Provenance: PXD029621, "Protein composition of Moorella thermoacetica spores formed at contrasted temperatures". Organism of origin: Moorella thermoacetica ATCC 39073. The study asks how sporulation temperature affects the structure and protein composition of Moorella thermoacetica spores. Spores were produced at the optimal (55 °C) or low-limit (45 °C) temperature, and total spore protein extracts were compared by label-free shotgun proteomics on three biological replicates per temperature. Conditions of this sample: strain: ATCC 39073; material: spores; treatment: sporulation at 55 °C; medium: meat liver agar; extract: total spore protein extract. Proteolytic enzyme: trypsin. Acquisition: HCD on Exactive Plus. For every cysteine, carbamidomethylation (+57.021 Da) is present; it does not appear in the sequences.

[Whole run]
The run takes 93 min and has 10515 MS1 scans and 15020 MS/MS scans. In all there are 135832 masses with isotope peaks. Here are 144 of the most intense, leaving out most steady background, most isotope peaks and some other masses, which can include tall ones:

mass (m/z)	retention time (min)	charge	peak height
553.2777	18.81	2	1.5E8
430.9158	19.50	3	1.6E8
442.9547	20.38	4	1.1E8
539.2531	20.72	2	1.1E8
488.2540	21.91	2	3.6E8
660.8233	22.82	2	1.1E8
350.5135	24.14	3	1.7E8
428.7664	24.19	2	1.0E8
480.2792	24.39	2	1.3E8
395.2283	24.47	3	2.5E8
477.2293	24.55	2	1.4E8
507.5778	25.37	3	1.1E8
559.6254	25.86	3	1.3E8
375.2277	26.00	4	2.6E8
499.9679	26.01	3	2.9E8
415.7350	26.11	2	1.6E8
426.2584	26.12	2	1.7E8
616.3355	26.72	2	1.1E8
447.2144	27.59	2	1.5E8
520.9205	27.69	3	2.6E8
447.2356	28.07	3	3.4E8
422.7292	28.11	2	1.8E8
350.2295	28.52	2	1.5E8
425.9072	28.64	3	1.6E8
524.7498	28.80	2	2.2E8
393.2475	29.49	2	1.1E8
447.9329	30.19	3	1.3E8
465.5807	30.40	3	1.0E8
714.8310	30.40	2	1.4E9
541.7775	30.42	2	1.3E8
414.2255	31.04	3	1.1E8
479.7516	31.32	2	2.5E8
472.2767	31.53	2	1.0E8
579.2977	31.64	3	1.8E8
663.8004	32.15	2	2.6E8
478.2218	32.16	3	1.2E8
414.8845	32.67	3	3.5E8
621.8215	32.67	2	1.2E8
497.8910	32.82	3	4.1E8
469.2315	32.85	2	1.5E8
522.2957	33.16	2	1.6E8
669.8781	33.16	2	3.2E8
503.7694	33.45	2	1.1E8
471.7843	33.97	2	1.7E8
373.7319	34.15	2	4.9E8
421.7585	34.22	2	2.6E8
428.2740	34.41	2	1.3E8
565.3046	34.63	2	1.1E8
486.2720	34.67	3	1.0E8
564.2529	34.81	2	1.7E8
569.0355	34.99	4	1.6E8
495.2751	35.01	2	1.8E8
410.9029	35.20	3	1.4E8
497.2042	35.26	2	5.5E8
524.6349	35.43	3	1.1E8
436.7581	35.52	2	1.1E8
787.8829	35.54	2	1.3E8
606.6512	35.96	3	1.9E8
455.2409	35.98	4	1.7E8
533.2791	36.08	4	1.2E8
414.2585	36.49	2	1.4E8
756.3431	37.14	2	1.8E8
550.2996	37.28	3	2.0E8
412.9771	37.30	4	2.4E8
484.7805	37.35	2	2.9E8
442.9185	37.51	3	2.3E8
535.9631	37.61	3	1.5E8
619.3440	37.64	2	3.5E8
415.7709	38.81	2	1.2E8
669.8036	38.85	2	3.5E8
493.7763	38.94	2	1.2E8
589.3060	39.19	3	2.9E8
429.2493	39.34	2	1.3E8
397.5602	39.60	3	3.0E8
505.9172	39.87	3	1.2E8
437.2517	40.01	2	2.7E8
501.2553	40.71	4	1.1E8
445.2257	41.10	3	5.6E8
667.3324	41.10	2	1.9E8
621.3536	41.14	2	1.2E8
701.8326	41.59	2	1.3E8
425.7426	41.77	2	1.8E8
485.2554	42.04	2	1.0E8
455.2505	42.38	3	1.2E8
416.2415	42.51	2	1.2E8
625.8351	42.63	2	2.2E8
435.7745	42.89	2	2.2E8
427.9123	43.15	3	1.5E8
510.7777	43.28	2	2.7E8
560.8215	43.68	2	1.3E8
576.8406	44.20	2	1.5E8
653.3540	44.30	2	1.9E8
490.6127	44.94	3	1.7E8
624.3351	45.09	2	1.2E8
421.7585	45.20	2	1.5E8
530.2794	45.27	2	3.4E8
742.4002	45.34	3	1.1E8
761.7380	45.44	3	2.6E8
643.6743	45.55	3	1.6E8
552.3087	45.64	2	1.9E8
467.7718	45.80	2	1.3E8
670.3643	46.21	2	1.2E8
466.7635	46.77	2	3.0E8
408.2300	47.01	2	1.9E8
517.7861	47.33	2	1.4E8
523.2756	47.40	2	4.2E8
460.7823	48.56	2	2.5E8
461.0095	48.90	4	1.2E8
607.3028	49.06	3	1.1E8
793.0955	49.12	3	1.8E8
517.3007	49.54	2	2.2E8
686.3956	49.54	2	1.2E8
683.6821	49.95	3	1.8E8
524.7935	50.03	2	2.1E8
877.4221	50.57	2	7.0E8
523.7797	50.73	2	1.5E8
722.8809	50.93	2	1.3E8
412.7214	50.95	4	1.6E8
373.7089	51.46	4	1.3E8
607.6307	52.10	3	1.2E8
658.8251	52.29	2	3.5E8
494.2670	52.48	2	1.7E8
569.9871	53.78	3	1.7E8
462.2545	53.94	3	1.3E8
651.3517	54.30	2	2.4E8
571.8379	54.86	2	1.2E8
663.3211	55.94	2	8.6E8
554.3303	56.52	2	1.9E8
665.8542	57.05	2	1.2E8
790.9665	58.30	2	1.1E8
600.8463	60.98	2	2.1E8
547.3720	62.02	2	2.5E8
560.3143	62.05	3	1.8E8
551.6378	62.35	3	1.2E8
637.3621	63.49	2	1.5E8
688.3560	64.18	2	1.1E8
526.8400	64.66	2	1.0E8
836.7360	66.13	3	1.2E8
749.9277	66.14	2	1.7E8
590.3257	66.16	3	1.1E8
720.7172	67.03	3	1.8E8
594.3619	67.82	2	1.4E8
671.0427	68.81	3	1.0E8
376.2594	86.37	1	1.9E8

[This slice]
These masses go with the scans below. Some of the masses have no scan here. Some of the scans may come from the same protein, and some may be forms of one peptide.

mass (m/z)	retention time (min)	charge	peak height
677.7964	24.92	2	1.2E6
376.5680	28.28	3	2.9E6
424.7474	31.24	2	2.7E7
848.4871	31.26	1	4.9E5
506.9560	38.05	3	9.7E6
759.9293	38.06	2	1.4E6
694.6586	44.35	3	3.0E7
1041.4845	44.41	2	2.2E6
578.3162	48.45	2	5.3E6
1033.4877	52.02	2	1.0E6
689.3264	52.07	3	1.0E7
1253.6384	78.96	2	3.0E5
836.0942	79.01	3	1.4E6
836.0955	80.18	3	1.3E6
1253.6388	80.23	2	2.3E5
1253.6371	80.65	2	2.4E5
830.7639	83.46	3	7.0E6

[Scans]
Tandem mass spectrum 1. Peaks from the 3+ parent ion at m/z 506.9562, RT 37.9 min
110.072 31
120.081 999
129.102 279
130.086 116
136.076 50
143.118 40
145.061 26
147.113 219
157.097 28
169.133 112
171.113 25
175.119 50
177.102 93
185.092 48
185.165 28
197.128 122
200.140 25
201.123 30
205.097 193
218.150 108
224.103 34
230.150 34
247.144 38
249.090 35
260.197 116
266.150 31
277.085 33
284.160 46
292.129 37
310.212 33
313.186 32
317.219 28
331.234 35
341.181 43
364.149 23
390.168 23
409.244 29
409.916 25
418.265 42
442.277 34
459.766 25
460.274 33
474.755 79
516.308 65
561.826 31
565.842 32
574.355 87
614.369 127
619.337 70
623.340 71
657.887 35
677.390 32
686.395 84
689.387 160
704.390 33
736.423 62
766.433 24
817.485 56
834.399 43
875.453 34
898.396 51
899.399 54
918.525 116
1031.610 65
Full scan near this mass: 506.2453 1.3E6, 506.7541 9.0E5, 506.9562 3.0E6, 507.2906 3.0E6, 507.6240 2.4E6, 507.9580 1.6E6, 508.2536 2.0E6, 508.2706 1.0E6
Ion assignments: [(147.113, "y(1)"), (218.150, "y(2)"), (317.219, "y(3)"), (418.265, "y(4)"), (574.355, "y(6)"), (689.387, "y(7)"), (817.485, "y(8)"), (409.244, "y(8)²⁺"), (918.525, "y(9)"), (459.766, "y(9)²⁺"), (1031.610, "y(10)"), (516.308, "y(10)²⁺"), (565.842, "y(11)²⁺"), (614.369, "y(12)²⁺"), (409.916, "y(12)³⁺"), (657.887, "y(13)²⁺"), (686.395, "y(14)²⁺"), (205.097, "b(2)"), (292.129, "b(3)"), (129.102, "y(1)-H2O"), (130.086, "y(1)-NH3"), (200.140, "y(2)-H2O"), (201.123, "y(2)-NH3"), (677.390, "y(14)-H2O²⁺"), (177.102, "a(2)"), (143.118, "internal VA-CO"), (145.061, "internal GS"), (157.097, "internal GV"), (169.133, "internal PV-CO"), (171.113, "internal VA"), (185.092, "internal SP"), (197.128, "internal PV"), (230.150, "internal TK"), (266.150, "internal SPV-H2O"), (284.160, "internal SPV"), (310.212, "internal PVI"), (341.181, "internal GSPV"), (120.081, "Imm-F")]
Candidates:
1. FGSPVITKDGVTVAK (prob. 0.99)
Protein: Chaperonin GroEL 1 (groEL1, Q2RL13)
Further peaks fit a co-eluting peptide: M[Oxidation]ELYEAIK, 2+, precursor 506.76. Ions: y(2) 260.197, b(2) 277.085, y(3) 331.234, b(3) 390.168, y(4) 460.274, y(5) 623.340, y(6) 736.423

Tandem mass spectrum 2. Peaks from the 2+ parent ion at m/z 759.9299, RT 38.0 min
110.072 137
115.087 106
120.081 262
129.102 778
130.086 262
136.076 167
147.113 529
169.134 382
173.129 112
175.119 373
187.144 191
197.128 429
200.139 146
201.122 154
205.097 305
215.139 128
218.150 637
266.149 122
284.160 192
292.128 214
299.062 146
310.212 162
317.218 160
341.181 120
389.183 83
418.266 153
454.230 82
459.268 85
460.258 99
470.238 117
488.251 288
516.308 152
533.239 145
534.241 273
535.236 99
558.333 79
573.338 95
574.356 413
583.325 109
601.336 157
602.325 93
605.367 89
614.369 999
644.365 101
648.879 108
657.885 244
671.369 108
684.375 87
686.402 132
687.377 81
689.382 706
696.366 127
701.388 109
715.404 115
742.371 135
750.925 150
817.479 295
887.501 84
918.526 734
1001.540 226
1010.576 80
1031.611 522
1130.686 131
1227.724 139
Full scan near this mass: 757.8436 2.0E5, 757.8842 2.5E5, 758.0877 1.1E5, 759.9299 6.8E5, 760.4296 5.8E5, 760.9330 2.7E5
Same neutral mass as scan 1, in a different charge state and at about the same time. Recurring here: that scan's y(7), y(8), y(9), y(10), y(10)²⁺, y(12)²⁺, y(13)²⁺ and y(14)²⁺.
Ion assignments: [(147.113, "y(1)"), (218.150, "y(2)"), (317.218, "y(3)"), (418.266, "y(4)"), (574.356, "y(6)"), (689.382, "y(7)"), (817.479, "y(8)"), (918.526, "y(9)"), (1031.611, "y(10)"), (516.308, "y(10)²⁺"), (1130.686, "y(11)"), (1227.724, "y(12)"), (614.369, "y(12)²⁺"), (657.885, "y(13)²⁺"), (686.402, "y(14)²⁺"), (205.097, "b(2)"), (292.128, "b(3)"), (389.183, "b(4)"), (488.251, "b(5)"), (601.336, "b(6)"), (129.102, "y(1)-H2O"), (130.086, "y(1)-NH3"), (200.139, "y(2)-H2O"), (201.122, "y(2)-NH3"), (671.369, "y(7)-H2O"), (605.367, "y(12)-H2O²⁺"), (648.879, "y(13)-H2O²⁺"), (470.238, "b(5)-H2O"), (583.325, "b(6)-H2O"), (684.375, "b(7)-H2O"), (460.258, "a(5)"), (573.338, "a(6)"), (750.925, "parent-H2O²⁺"), (169.134, "internal PV-CO"), (187.144, "internal IT-CO"), (197.128, "internal PV"), (215.139, "internal IT"), (266.149, "internal SPV-H2O"), (284.160, "internal SPV"), (310.212, "internal PVI"), (341.181, "internal GSPV"), (120.081, "Imm-F")]
Candidates:
1. FGSPVITKDGVTVAK (prob. 0.99)
Protein: Chaperonin GroEL 1 (groEL1, Q2RL13)

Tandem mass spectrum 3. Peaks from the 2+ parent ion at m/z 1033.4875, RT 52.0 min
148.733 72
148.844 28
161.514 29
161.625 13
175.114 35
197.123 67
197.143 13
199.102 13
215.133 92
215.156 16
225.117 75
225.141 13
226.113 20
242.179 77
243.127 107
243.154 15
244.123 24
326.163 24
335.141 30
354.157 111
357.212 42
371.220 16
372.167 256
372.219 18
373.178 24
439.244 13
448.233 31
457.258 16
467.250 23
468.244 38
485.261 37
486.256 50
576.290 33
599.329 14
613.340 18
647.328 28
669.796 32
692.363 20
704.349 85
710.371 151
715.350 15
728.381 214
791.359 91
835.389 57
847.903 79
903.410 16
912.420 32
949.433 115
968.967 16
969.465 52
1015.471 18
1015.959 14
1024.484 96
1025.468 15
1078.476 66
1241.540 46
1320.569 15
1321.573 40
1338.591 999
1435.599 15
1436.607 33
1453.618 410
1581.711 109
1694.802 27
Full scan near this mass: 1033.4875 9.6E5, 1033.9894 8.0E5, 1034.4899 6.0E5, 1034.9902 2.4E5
Ion assignments: [(448.233, "y(3)"), (576.290, "y(4)"), (647.328, "y(5)"), (704.349, "y(6)"), (835.389, "y(7)"), (949.433, "y(8)"), (1078.476, "y(9)"), (1241.540, "y(10)"), (1338.591, "y(11)"), (669.796, "y(11)²⁺"), (1453.618, "y(12)"), (1581.711, "y(13)"), (791.359, "y(13)²⁺"), (1694.802, "y(14)"), (847.903, "y(14)²⁺"), (912.420, "y(15)²⁺"), (968.967, "y(16)²⁺"), (485.261, "b(4)"), (728.381, "b(6)"), (1320.569, "y(11)-H2O"), (1321.573, "y(11)-NH3"), (1435.599, "y(12)-H2O"), (903.410, "y(15)-H2O²⁺"), (467.250, "b(4)-H2O"), (710.371, "b(6)-H2O"), (1024.484, "parent-H2O²⁺"), (357.212, "internal LKD"), (486.256, "internal ELKD")]
Candidates:
1. EIELKDPYENMGAQLCR (prob. 0.99)
Protein: Chaperonin GroEL 1 (groEL1, Q2RL13)

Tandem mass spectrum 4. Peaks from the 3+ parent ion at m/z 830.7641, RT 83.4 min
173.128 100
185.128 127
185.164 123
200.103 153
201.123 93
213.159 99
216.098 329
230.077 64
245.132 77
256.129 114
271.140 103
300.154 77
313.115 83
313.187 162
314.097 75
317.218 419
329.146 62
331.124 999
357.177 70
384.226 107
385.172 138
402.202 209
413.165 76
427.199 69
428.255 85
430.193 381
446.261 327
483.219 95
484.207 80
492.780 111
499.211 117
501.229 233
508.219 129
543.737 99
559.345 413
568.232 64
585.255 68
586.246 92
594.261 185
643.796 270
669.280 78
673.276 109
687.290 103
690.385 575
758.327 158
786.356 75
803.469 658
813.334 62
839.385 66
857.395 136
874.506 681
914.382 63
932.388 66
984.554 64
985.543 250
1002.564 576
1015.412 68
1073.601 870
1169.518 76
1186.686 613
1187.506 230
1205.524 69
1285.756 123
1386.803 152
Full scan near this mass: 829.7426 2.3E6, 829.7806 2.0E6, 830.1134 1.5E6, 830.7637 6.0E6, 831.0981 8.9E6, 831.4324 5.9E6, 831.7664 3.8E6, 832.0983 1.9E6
Ion assignments: [(317.218, "y(3)"), (446.261, "y(4)"), (559.345, "y(5)"), (690.385, "y(6)"), (803.469, "y(7)"), (874.506, "y(8)"), (1002.564, "y(9)"), (1073.601, "y(10)"), (1186.686, "y(11)"), (1285.756, "y(12)"), (1386.803, "y(13)"), (216.098, "b(2)"), (331.124, "b(3)"), (430.193, "b(4)"), (501.229, "b(5)"), (673.276, "b(7)"), (932.388, "b(10)"), (1205.524, "b(13)"), (984.554, "y(9)-H2O"), (985.543, "y(9)-NH3"), (492.780, "y(9)-H2O²⁺"), (313.115, "b(3)-H2O"), (314.097, "b(3)-NH3"), (413.165, "b(4)-NH3"), (483.219, "b(5)-H2O"), (484.207, "b(5)-NH3"), (813.334, "b(9)-H2O"), (914.382, "b(10)-H2O"), (1187.506, "b(13)-H2O"), (173.128, "internal TV-CO"), (185.128, "internal LA"), (185.164, "internal VL-CO"), (200.103, "internal AQ"), (201.123, "internal TV"), (213.159, "internal VL"), (230.077, "internal ND"), (245.132, "internal IM"), (271.140, "internal AQA"), (300.154, "internal LEG"), (313.187, "internal LAQ"), (329.146, "internal NDV"), (384.226, "internal LAQA")]
Candidates:
1. TNDVAGDGTTTATVLAQAIMLEGLK (prob. 0.99)
Protein: Chaperonin GroEL 1 (groEL1, Q2RL13)

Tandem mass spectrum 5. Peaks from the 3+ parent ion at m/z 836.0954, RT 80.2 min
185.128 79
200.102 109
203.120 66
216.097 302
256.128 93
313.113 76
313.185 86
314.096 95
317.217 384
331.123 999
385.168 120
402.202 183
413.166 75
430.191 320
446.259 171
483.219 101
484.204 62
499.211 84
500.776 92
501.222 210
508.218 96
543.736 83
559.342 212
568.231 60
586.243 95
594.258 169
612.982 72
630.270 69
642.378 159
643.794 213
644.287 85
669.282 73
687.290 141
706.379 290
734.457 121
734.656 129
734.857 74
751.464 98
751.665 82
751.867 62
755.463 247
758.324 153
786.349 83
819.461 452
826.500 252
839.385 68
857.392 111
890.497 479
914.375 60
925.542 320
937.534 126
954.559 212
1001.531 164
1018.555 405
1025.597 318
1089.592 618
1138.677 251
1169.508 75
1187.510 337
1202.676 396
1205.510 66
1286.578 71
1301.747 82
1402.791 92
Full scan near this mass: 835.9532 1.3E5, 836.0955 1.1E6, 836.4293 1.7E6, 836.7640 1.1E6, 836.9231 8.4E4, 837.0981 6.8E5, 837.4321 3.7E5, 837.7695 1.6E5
Against scan 4, this peptide measures about 15.99 Da heavier. Recurring here: that scan's b(2), b(3), b(4), b(5), y(3), y(4) and y(5). Shifted by that mass: that scan's y(6) to 706.379, y(7) to 819.461, y(8) to 890.497, y(9) to 1018.555, y(10) to 1089.592.
Ion assignments: [(317.217, "y(3)"), (446.259, "y(4)"), (559.342, "y(5)"), (706.379, "y(6)"), (819.461, "y(7)"), (890.497, "y(8)"), (1018.555, "y(9)"), (1089.592, "y(10)"), (1202.676, "y(11)"), (1301.747, "y(12)"), (1402.791, "y(13)"), (216.097, "b(2)"), (331.123, "b(3)"), (430.191, "b(4)"), (501.222, "b(5)"), (642.378, "y(6)-CH4SO"), (755.463, "y(7)-CH4SO"), (826.500, "y(8)-CH4SO"), (954.559, "y(9)-CH4SO"), (1001.531, "y(9)-NH3"), (500.776, "y(9)-H2O²⁺"), (1025.597, "y(10)-CH4SO"), (1138.677, "y(11)-CH4SO"), (313.113, "b(3)-H2O"), (314.096, "b(3)-NH3"), (413.166, "b(4)-NH3"), (483.219, "b(5)-H2O"), (484.204, "b(5)-NH3"), (914.375, "b(10)-H2O"), (1187.510, "b(13)-H2O"), (1286.578, "b(14)-H2O"), (185.128, "internal LA"), (200.102, "internal AQ"), (313.185, "internal LAQ")]
Candidates:
1. TNDVAGDGTTTATVLAQAIM[Oxidation]LEGLK (prob. 0.99)
Protein: Chaperonin GroEL 1 (groEL1, Q2RL13)

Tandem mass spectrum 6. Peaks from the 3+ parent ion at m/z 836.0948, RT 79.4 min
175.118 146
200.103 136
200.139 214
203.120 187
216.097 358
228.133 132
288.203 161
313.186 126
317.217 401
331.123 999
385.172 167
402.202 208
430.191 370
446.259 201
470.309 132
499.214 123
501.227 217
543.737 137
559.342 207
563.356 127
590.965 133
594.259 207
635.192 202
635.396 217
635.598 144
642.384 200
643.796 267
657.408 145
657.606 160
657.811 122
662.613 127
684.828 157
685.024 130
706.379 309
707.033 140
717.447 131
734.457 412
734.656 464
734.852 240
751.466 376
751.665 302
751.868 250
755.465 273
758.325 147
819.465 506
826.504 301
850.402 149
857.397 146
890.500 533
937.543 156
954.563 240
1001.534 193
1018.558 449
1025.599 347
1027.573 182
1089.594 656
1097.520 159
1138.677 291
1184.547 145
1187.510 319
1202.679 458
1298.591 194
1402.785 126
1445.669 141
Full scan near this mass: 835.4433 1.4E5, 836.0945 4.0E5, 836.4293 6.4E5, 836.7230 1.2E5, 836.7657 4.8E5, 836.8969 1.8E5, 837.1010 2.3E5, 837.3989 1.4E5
Same precursor as scan 5. Shared peaks include that scan's y(5), y(6), y(7), y(8), y(9), y(10), y(11) and y(13).
Ion assignments: [(317.217, "y(3)"), (446.259, "y(4)"), (559.342, "y(5)"), (706.379, "y(6)"), (819.465, "y(7)"), (890.500, "y(8)"), (1018.558, "y(9)"), (1089.594, "y(10)"), (1202.679, "y(11)"), (1402.785, "y(13)"), (216.097, "b(2)"), (331.123, "b(3)"), (430.191, "b(4)"), (501.227, "b(5)"), (642.384, "y(6)-CH4SO"), (755.465, "y(7)-CH4SO"), (826.504, "y(8)-CH4SO"), (954.563, "y(9)-CH4SO"), (1001.534, "y(9)-NH3"), (1025.599, "y(10)-CH4SO"), (1138.677, "y(11)-CH4SO"), (1187.510, "b(13)-H2O"), (200.103, "internal AQ"), (228.133, "internal VAG"), (313.186, "internal LAQ")]
Candidates:
1. TNDVAGDGTTTATVLAQAIM[Oxidation]LEGLK (prob. 0.99)
Protein: Chaperonin GroEL 1 (groEL1, Q2RL13)

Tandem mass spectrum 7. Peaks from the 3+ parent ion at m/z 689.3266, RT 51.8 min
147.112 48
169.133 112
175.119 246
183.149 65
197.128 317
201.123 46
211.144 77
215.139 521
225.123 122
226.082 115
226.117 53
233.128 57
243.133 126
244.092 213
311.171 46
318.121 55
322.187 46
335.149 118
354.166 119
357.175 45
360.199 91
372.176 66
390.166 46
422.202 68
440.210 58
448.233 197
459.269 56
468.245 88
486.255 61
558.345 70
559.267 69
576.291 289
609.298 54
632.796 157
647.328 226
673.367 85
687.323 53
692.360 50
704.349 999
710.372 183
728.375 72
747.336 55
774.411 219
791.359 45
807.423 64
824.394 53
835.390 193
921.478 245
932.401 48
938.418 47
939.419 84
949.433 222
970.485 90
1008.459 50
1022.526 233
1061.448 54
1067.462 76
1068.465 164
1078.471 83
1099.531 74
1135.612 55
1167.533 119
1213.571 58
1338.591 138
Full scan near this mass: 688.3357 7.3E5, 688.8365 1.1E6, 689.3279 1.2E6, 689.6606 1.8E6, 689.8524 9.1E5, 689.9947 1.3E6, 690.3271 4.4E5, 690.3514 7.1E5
Same neutral mass as scan 3, at another charge and at about the same time. The peaks in common include that scan's y(4), y(5), y(6), y(7), y(8), y(9), y(11) and y(13)²⁺.
Ion assignments: [(175.119, "y(1)"), (335.149, "y(2)"), (448.233, "y(3)"), (576.291, "y(4)"), (647.328, "y(5)"), (704.349, "y(6)"), (835.390, "y(7)"), (949.433, "y(8)"), (1078.471, "y(9)"), (1338.591, "y(11)"), (791.359, "y(13)²⁺"), (243.133, "b(2)"), (372.176, "b(3)"), (728.375, "b(6)"), (318.121, "y(2)-NH3"), (687.323, "y(6)-NH3"), (932.401, "y(8)-NH3"), (1061.448, "y(9)-NH3"), (225.123, "b(2)-H2O"), (354.166, "b(3)-H2O"), (710.372, "b(6)-H2O"), (807.423, "b(7)-H2O"), (970.485, "b(8)-H2O"), (1099.531, "b(9)-H2O"), (1213.571, "b(10)-H2O"), (215.139, "a(2)"), (226.082, "internal EN-H2O"), (244.092, "internal EN"), (390.166, "internal PYE"), (486.255, "internal ELKD")]
Candidates:
1. EIELKDPYENMGAQLCR (prob. 0.99)
Protein: Chaperonin GroEL 1 (groEL1, Q2RL13)

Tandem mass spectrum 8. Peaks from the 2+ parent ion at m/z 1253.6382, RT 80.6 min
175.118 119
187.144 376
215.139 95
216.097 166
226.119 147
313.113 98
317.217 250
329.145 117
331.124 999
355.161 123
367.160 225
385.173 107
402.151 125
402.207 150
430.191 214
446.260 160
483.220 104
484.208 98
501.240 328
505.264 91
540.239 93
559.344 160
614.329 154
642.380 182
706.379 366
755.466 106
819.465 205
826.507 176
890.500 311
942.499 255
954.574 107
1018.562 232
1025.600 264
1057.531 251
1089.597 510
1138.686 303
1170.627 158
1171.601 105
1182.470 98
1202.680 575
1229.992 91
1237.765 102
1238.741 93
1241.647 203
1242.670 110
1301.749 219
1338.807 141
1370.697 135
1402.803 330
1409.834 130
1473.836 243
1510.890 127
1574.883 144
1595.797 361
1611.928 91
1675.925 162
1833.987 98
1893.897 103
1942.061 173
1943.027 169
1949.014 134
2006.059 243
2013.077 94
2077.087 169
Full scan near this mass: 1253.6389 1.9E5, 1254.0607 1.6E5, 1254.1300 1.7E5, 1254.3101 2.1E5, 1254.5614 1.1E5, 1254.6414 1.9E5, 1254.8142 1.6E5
Same neutral mass as scan 6, in a different charge state. The peaks in common include scan 6's y(5), y(6), y(7), y(8), y(9), y(10), y(11) and y(13).
Ion assignments: [(317.217, "y(3)"), (446.260, "y(4)"), (559.344, "y(5)"), (706.379, "y(6)"), (819.465, "y(7)"), (890.500, "y(8)"), (1018.562, "y(9)"), (1089.597, "y(10)"), (1202.680, "y(11)"), (1301.749, "y(12)"), (1402.803, "y(13)"), (1473.836, "y(14)"), (1574.883, "y(15)"), (1675.925, "y(16)"), (1833.987, "y(18)"), (1949.014, "y(19)"), (2006.059, "y(20)"), (2077.087, "y(21)"), (216.097, "b(2)"), (331.124, "b(3)"), (430.191, "b(4)"), (755.466, "y(7)-CH4SO"), (826.507, "y(8)-CH4SO"), (1025.600, "y(10)-CH4SO"), (1138.686, "y(11)-CH4SO"), (642.380, "y(12)-H2O²⁺"), (1409.834, "y(14)-CH4SO"), (1510.890, "y(15)-CH4SO"), (1611.928, "y(16)-CH4SO"), (2013.077, "y(21)-CH4SO"), (313.113, "b(3)-H2O"), (483.220, "b(5)-H2O"), (484.208, "b(5)-NH3"), (540.239, "b(6)-H2O"), (329.145, "internal NDV")]
Candidates:
1. TNDVAGDGTTTATVLAQAIM[Oxidation]LEGLK (prob. 0.99)
Protein: Chaperonin GroEL 1 (groEL1, Q2RL13)

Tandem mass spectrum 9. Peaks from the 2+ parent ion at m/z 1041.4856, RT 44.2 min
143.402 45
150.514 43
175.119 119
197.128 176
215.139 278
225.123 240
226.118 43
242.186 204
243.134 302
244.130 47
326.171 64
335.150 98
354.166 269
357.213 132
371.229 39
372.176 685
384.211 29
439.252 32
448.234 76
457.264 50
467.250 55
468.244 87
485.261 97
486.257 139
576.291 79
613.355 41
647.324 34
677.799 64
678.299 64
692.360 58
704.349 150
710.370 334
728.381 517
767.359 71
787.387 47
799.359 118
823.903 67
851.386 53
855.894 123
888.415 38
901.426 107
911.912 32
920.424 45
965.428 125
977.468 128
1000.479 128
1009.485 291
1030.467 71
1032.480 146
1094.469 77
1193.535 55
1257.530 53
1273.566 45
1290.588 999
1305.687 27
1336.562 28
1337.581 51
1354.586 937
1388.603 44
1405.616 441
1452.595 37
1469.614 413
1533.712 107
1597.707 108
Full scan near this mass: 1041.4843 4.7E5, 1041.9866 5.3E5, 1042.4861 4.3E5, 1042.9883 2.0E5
Compared with scan 3, the neutral mass is about 16.00 Da heavier. The peaks in common include scan 3's b(4), b(6), y(3), y(4), y(5) and y(6). Moved by the same mass: that scan's y(7) to 851.386, y(8) to 965.428, y(9) to 1094.469, y(10) to 1257.530, y(11) to 1354.586.
Ion assignments: [(175.119, "y(1)"), (335.150, "y(2)"), (448.234, "y(3)"), (576.291, "y(4)"), (647.324, "y(5)"), (704.349, "y(6)"), (851.386, "y(7)"), (965.428, "y(8)"), (1094.469, "y(9)"), (1257.530, "y(10)"), (1354.586, "y(11)"), (677.799, "y(11)²⁺"), (1469.614, "y(12)"), (1597.707, "y(13)"), (799.359, "y(13)²⁺"), (855.894, "y(14)²⁺"), (920.424, "y(15)²⁺"), (243.134, "b(2)"), (372.176, "b(3)"), (485.261, "b(4)"), (613.355, "b(5)"), (728.381, "b(6)"), (787.387, "y(7)-CH4SO"), (901.426, "y(8)-CH4SO"), (1030.467, "y(9)-CH4SO"), (1193.535, "y(10)-CH4SO"), (1290.588, "y(11)-CH4SO"), (1405.616, "y(12)-CH4SO"), (1452.595, "y(12)-NH3"), (1533.712, "y(13)-CH4SO"), (767.359, "y(13)-CH4SO²⁺"), (823.903, "y(14)-CH4SO²⁺"), (888.415, "y(15)-CH4SO²⁺"), (911.912, "y(15)-NH3²⁺"), (225.123, "b(2)-H2O"), (354.166, "b(3)-H2O"), (467.250, "b(4)-H2O"), (710.370, "b(6)-H2O"), (215.139, "a(2)"), (457.264, "a(4)"), (1009.485, "parent-CH4SO²⁺"), (1032.480, "parent-H2O²⁺"), (242.186, "internal LK"), (244.130, "internal KD"), (357.213, "internal LKD"), (371.229, "internal ELK"), (486.257, "internal ELKD"), (678.299, "y(11)²⁺ 13C")]
Candidates:
1. EIELKDPYENM[Oxidation]GAQLCR (prob. 0.99)
Protein: Chaperonin GroEL 1 (groEL1, Q2RL13)

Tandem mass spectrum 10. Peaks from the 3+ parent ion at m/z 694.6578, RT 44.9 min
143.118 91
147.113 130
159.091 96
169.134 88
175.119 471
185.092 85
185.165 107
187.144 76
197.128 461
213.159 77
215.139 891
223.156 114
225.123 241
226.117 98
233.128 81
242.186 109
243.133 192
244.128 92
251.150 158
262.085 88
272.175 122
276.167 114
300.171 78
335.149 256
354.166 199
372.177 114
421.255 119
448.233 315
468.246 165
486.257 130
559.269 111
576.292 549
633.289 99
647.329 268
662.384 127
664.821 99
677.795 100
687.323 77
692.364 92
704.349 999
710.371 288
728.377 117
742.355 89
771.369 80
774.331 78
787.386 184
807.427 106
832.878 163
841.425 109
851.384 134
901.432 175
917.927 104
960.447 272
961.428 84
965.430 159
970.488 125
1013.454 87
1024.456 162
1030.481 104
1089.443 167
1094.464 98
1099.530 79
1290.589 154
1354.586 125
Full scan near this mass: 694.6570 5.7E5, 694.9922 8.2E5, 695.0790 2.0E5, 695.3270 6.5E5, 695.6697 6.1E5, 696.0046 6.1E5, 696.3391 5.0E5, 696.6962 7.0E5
Same neutral mass as scan 9, in a different charge state. Recurring here: scan 9's y(4), y(5), y(6), y(7), y(8), y(9), y(11) and y(11)²⁺.
Ion assignments: [(175.119, "y(1)"), (335.149, "y(2)"), (448.233, "y(3)"), (576.292, "y(4)"), (647.329, "y(5)"), (704.349, "y(6)"), (851.384, "y(7)"), (965.430, "y(8)"), (1094.464, "y(9)"), (1354.586, "y(11)"), (677.795, "y(11)²⁺"), (243.133, "b(2)"), (372.177, "b(3)"), (728.377, "b(6)"), (559.269, "b(9)²⁺"), (687.323, "y(6)-NH3"), (787.386, "y(7)-CH4SO"), (901.432, "y(8)-CH4SO"), (1290.589, "y(11)-CH4SO"), (225.123, "b(2)-H2O"), (354.166, "b(3)-H2O"), (710.371, "b(6)-H2O"), (807.427, "b(7)-H2O"), (970.488, "b(8)-H2O"), (1099.530, "b(9)-H2O"), (215.139, "a(2)"), (242.186, "internal LK"), (244.128, "internal KD"), (262.085, "internal NM[Oxidation]"), (486.257, "internal ELKD")]
Candidates:
1. EIELKDPYENM[Oxidation]GAQLCR (prob. 0.99)
Protein: Chaperonin GroEL 1 (groEL1, Q2RL13)

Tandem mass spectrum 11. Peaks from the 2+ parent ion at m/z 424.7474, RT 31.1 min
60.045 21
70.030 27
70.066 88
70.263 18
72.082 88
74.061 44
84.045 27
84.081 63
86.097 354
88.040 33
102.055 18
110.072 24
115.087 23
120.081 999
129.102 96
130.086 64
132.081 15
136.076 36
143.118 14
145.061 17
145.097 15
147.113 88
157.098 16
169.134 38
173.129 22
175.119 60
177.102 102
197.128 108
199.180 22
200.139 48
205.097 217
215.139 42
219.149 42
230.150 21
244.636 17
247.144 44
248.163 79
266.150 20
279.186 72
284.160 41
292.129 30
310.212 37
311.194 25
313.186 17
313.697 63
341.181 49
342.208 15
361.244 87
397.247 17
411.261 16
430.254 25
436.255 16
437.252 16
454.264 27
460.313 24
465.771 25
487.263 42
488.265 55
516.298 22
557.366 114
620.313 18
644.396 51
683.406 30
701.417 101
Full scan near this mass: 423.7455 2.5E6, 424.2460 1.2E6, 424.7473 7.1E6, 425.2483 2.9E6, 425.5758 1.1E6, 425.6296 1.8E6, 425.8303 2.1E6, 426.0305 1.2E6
Against scan 2, this peptide measures about 670.36 Da lighter. Recurring here: scan 2's b(2), b(3) and y(1). Shifted by that mass, divided by the ion's charge: scan 2's y(9) to 248.163 (y(2) here), y(10) to 361.244 (y(3) here), y(11) to 460.313 (y(4) here), y(12) to 557.366 (y(5) here), y(12)²⁺ to 279.186 (y(5)²⁺ here).
Ion assignments: [(147.113, "y(1)"), (248.163, "y(2)"), (361.244, "y(3)"), (460.313, "y(4)"), (557.366, "y(5)"), (279.186, "y(5)²⁺"), (644.396, "y(6)"), (701.417, "y(7)"), (205.097, "b(2)"), (292.129, "b(3)"), (129.102, "y(1)-H2O"), (130.086, "y(1)-NH3"), (230.150, "y(2)-H2O"), (313.697, "y(6)-H2O²⁺"), (683.406, "y(7)-H2O"), (342.208, "y(7)-H2O²⁺"), (177.102, "a(2)"), (145.061, "internal GS"), (169.134, "internal PV-CO"), (197.128, "internal PV"), (215.139, "internal IT"), (266.150, "internal SPV-H2O"), (284.160, "internal SPV"), (310.212, "internal PVI"), (341.181, "internal GSPV"), (397.247, "internal SPVI"), (411.261, "internal PVIT"), (60.045, "Imm-S"), (70.066, "Imm-P"), (72.082, "Imm-V"), (74.061, "Imm-T"), (84.081, "Imm-K-NH3"), (86.097, "Imm-L/I"), (120.081, "Imm-F")]
Candidates:
1. FGSPVITK (prob. 0.99)
Protein: Chaperonin GroEL 1 (groEL1, Q2RL13)

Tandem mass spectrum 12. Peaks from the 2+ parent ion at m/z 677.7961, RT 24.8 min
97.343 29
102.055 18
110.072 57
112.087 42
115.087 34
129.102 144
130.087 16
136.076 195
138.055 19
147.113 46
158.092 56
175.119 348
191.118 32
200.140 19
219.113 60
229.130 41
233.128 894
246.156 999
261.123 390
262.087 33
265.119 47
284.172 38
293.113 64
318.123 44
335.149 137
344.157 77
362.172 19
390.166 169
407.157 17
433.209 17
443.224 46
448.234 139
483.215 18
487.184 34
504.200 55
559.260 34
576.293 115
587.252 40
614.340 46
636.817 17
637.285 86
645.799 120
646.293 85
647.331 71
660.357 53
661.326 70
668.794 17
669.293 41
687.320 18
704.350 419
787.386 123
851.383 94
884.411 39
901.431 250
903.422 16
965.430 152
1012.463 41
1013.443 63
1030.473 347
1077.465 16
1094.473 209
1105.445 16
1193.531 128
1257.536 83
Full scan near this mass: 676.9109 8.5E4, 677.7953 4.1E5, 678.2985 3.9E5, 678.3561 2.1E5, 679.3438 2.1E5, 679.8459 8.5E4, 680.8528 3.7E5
Compared with scan 10, this peptide measures about 727.37 Da lighter. Shared peaks include that scan's y(2), y(3), y(4), y(5), y(6), y(7), y(8) and y(9).
Ion assignments: [(175.119, "y(1)"), (335.149, "y(2)"), (448.234, "y(3)"), (576.293, "y(4)"), (647.331, "y(5)"), (704.350, "y(6)"), (851.383, "y(7)"), (965.430, "y(8)"), (483.215, "y(8)²⁺"), (1094.473, "y(9)"), (1257.536, "y(10)"), (261.123, "b(2)"), (390.166, "b(3)"), (158.092, "y(1)-NH3"), (318.123, "y(2)-NH3"), (559.260, "y(4)-NH3"), (687.320, "y(6)-NH3"), (787.386, "y(7)-CH4SO"), (901.431, "y(8)-CH4SO"), (1030.473, "y(9)-CH4SO"), (1193.531, "y(10)-CH4SO"), (487.184, "b(4)-NH3"), (233.128, "a(2)"), (362.172, "a(3)"), (645.799, "parent-CH4SO²⁺"), (668.794, "parent-H2O²⁺"), (262.087, "internal NM[Oxidation]"), (265.119, "internal YE-CO"), (293.113, "internal YE"), (407.157, "internal YEN"), (102.055, "Imm-E"), (112.087, "Imm-R-NH3"), (136.076, "Imm-Y")]
Candidates:
1. PYENM[Oxidation]GAQLCR (prob. 0.99)
Protein: Chaperonin GroEL 1 (groEL1, Q2RL13)

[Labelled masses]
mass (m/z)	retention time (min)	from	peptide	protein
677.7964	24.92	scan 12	PYENM[Oxidation]GAQLCR	groEL1
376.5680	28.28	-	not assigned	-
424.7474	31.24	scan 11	FGSPVITK	groEL1
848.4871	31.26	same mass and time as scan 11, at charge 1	FGSPVITK	groEL1
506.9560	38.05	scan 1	FGSPVITKDGVTVAK	groEL1
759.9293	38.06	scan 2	FGSPVITKDGVTVAK	groEL1
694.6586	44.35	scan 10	EIELKDPYENM[Oxidation]GAQLCR	groEL1
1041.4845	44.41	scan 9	EIELKDPYENM[Oxidation]GAQLCR	groEL1
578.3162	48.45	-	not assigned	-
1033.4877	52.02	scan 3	EIELKDPYENMGAQLCR	groEL1
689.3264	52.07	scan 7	EIELKDPYENMGAQLCR	groEL1
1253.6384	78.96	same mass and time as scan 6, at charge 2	TNDVAGDGTTTATVLAQAIM[Oxidation]LEGLK	groEL1
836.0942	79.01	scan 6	TNDVAGDGTTTATVLAQAIM[Oxidation]LEGLK	groEL1
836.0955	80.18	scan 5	TNDVAGDGTTTATVLAQAIM[Oxidation]LEGLK	groEL1
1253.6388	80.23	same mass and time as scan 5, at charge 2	TNDVAGDGTTTATVLAQAIM[Oxidation]LEGLK	groEL1
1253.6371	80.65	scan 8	TNDVAGDGTTTATVLAQAIM[Oxidation]LEGLK	groEL1
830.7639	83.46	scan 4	TNDVAGDGTTTATVLAQAIMLEGLK	groEL1

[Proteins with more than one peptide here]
- Scans 1, 2, 3, 4, 5, 6, 7, 8, 9, 10, 11 and 12: 5 peptides of Chaperonin GroEL 1 (groEL1, Q2RL13). These scans cover residues 44-75 and 81-105 of its 539 residues.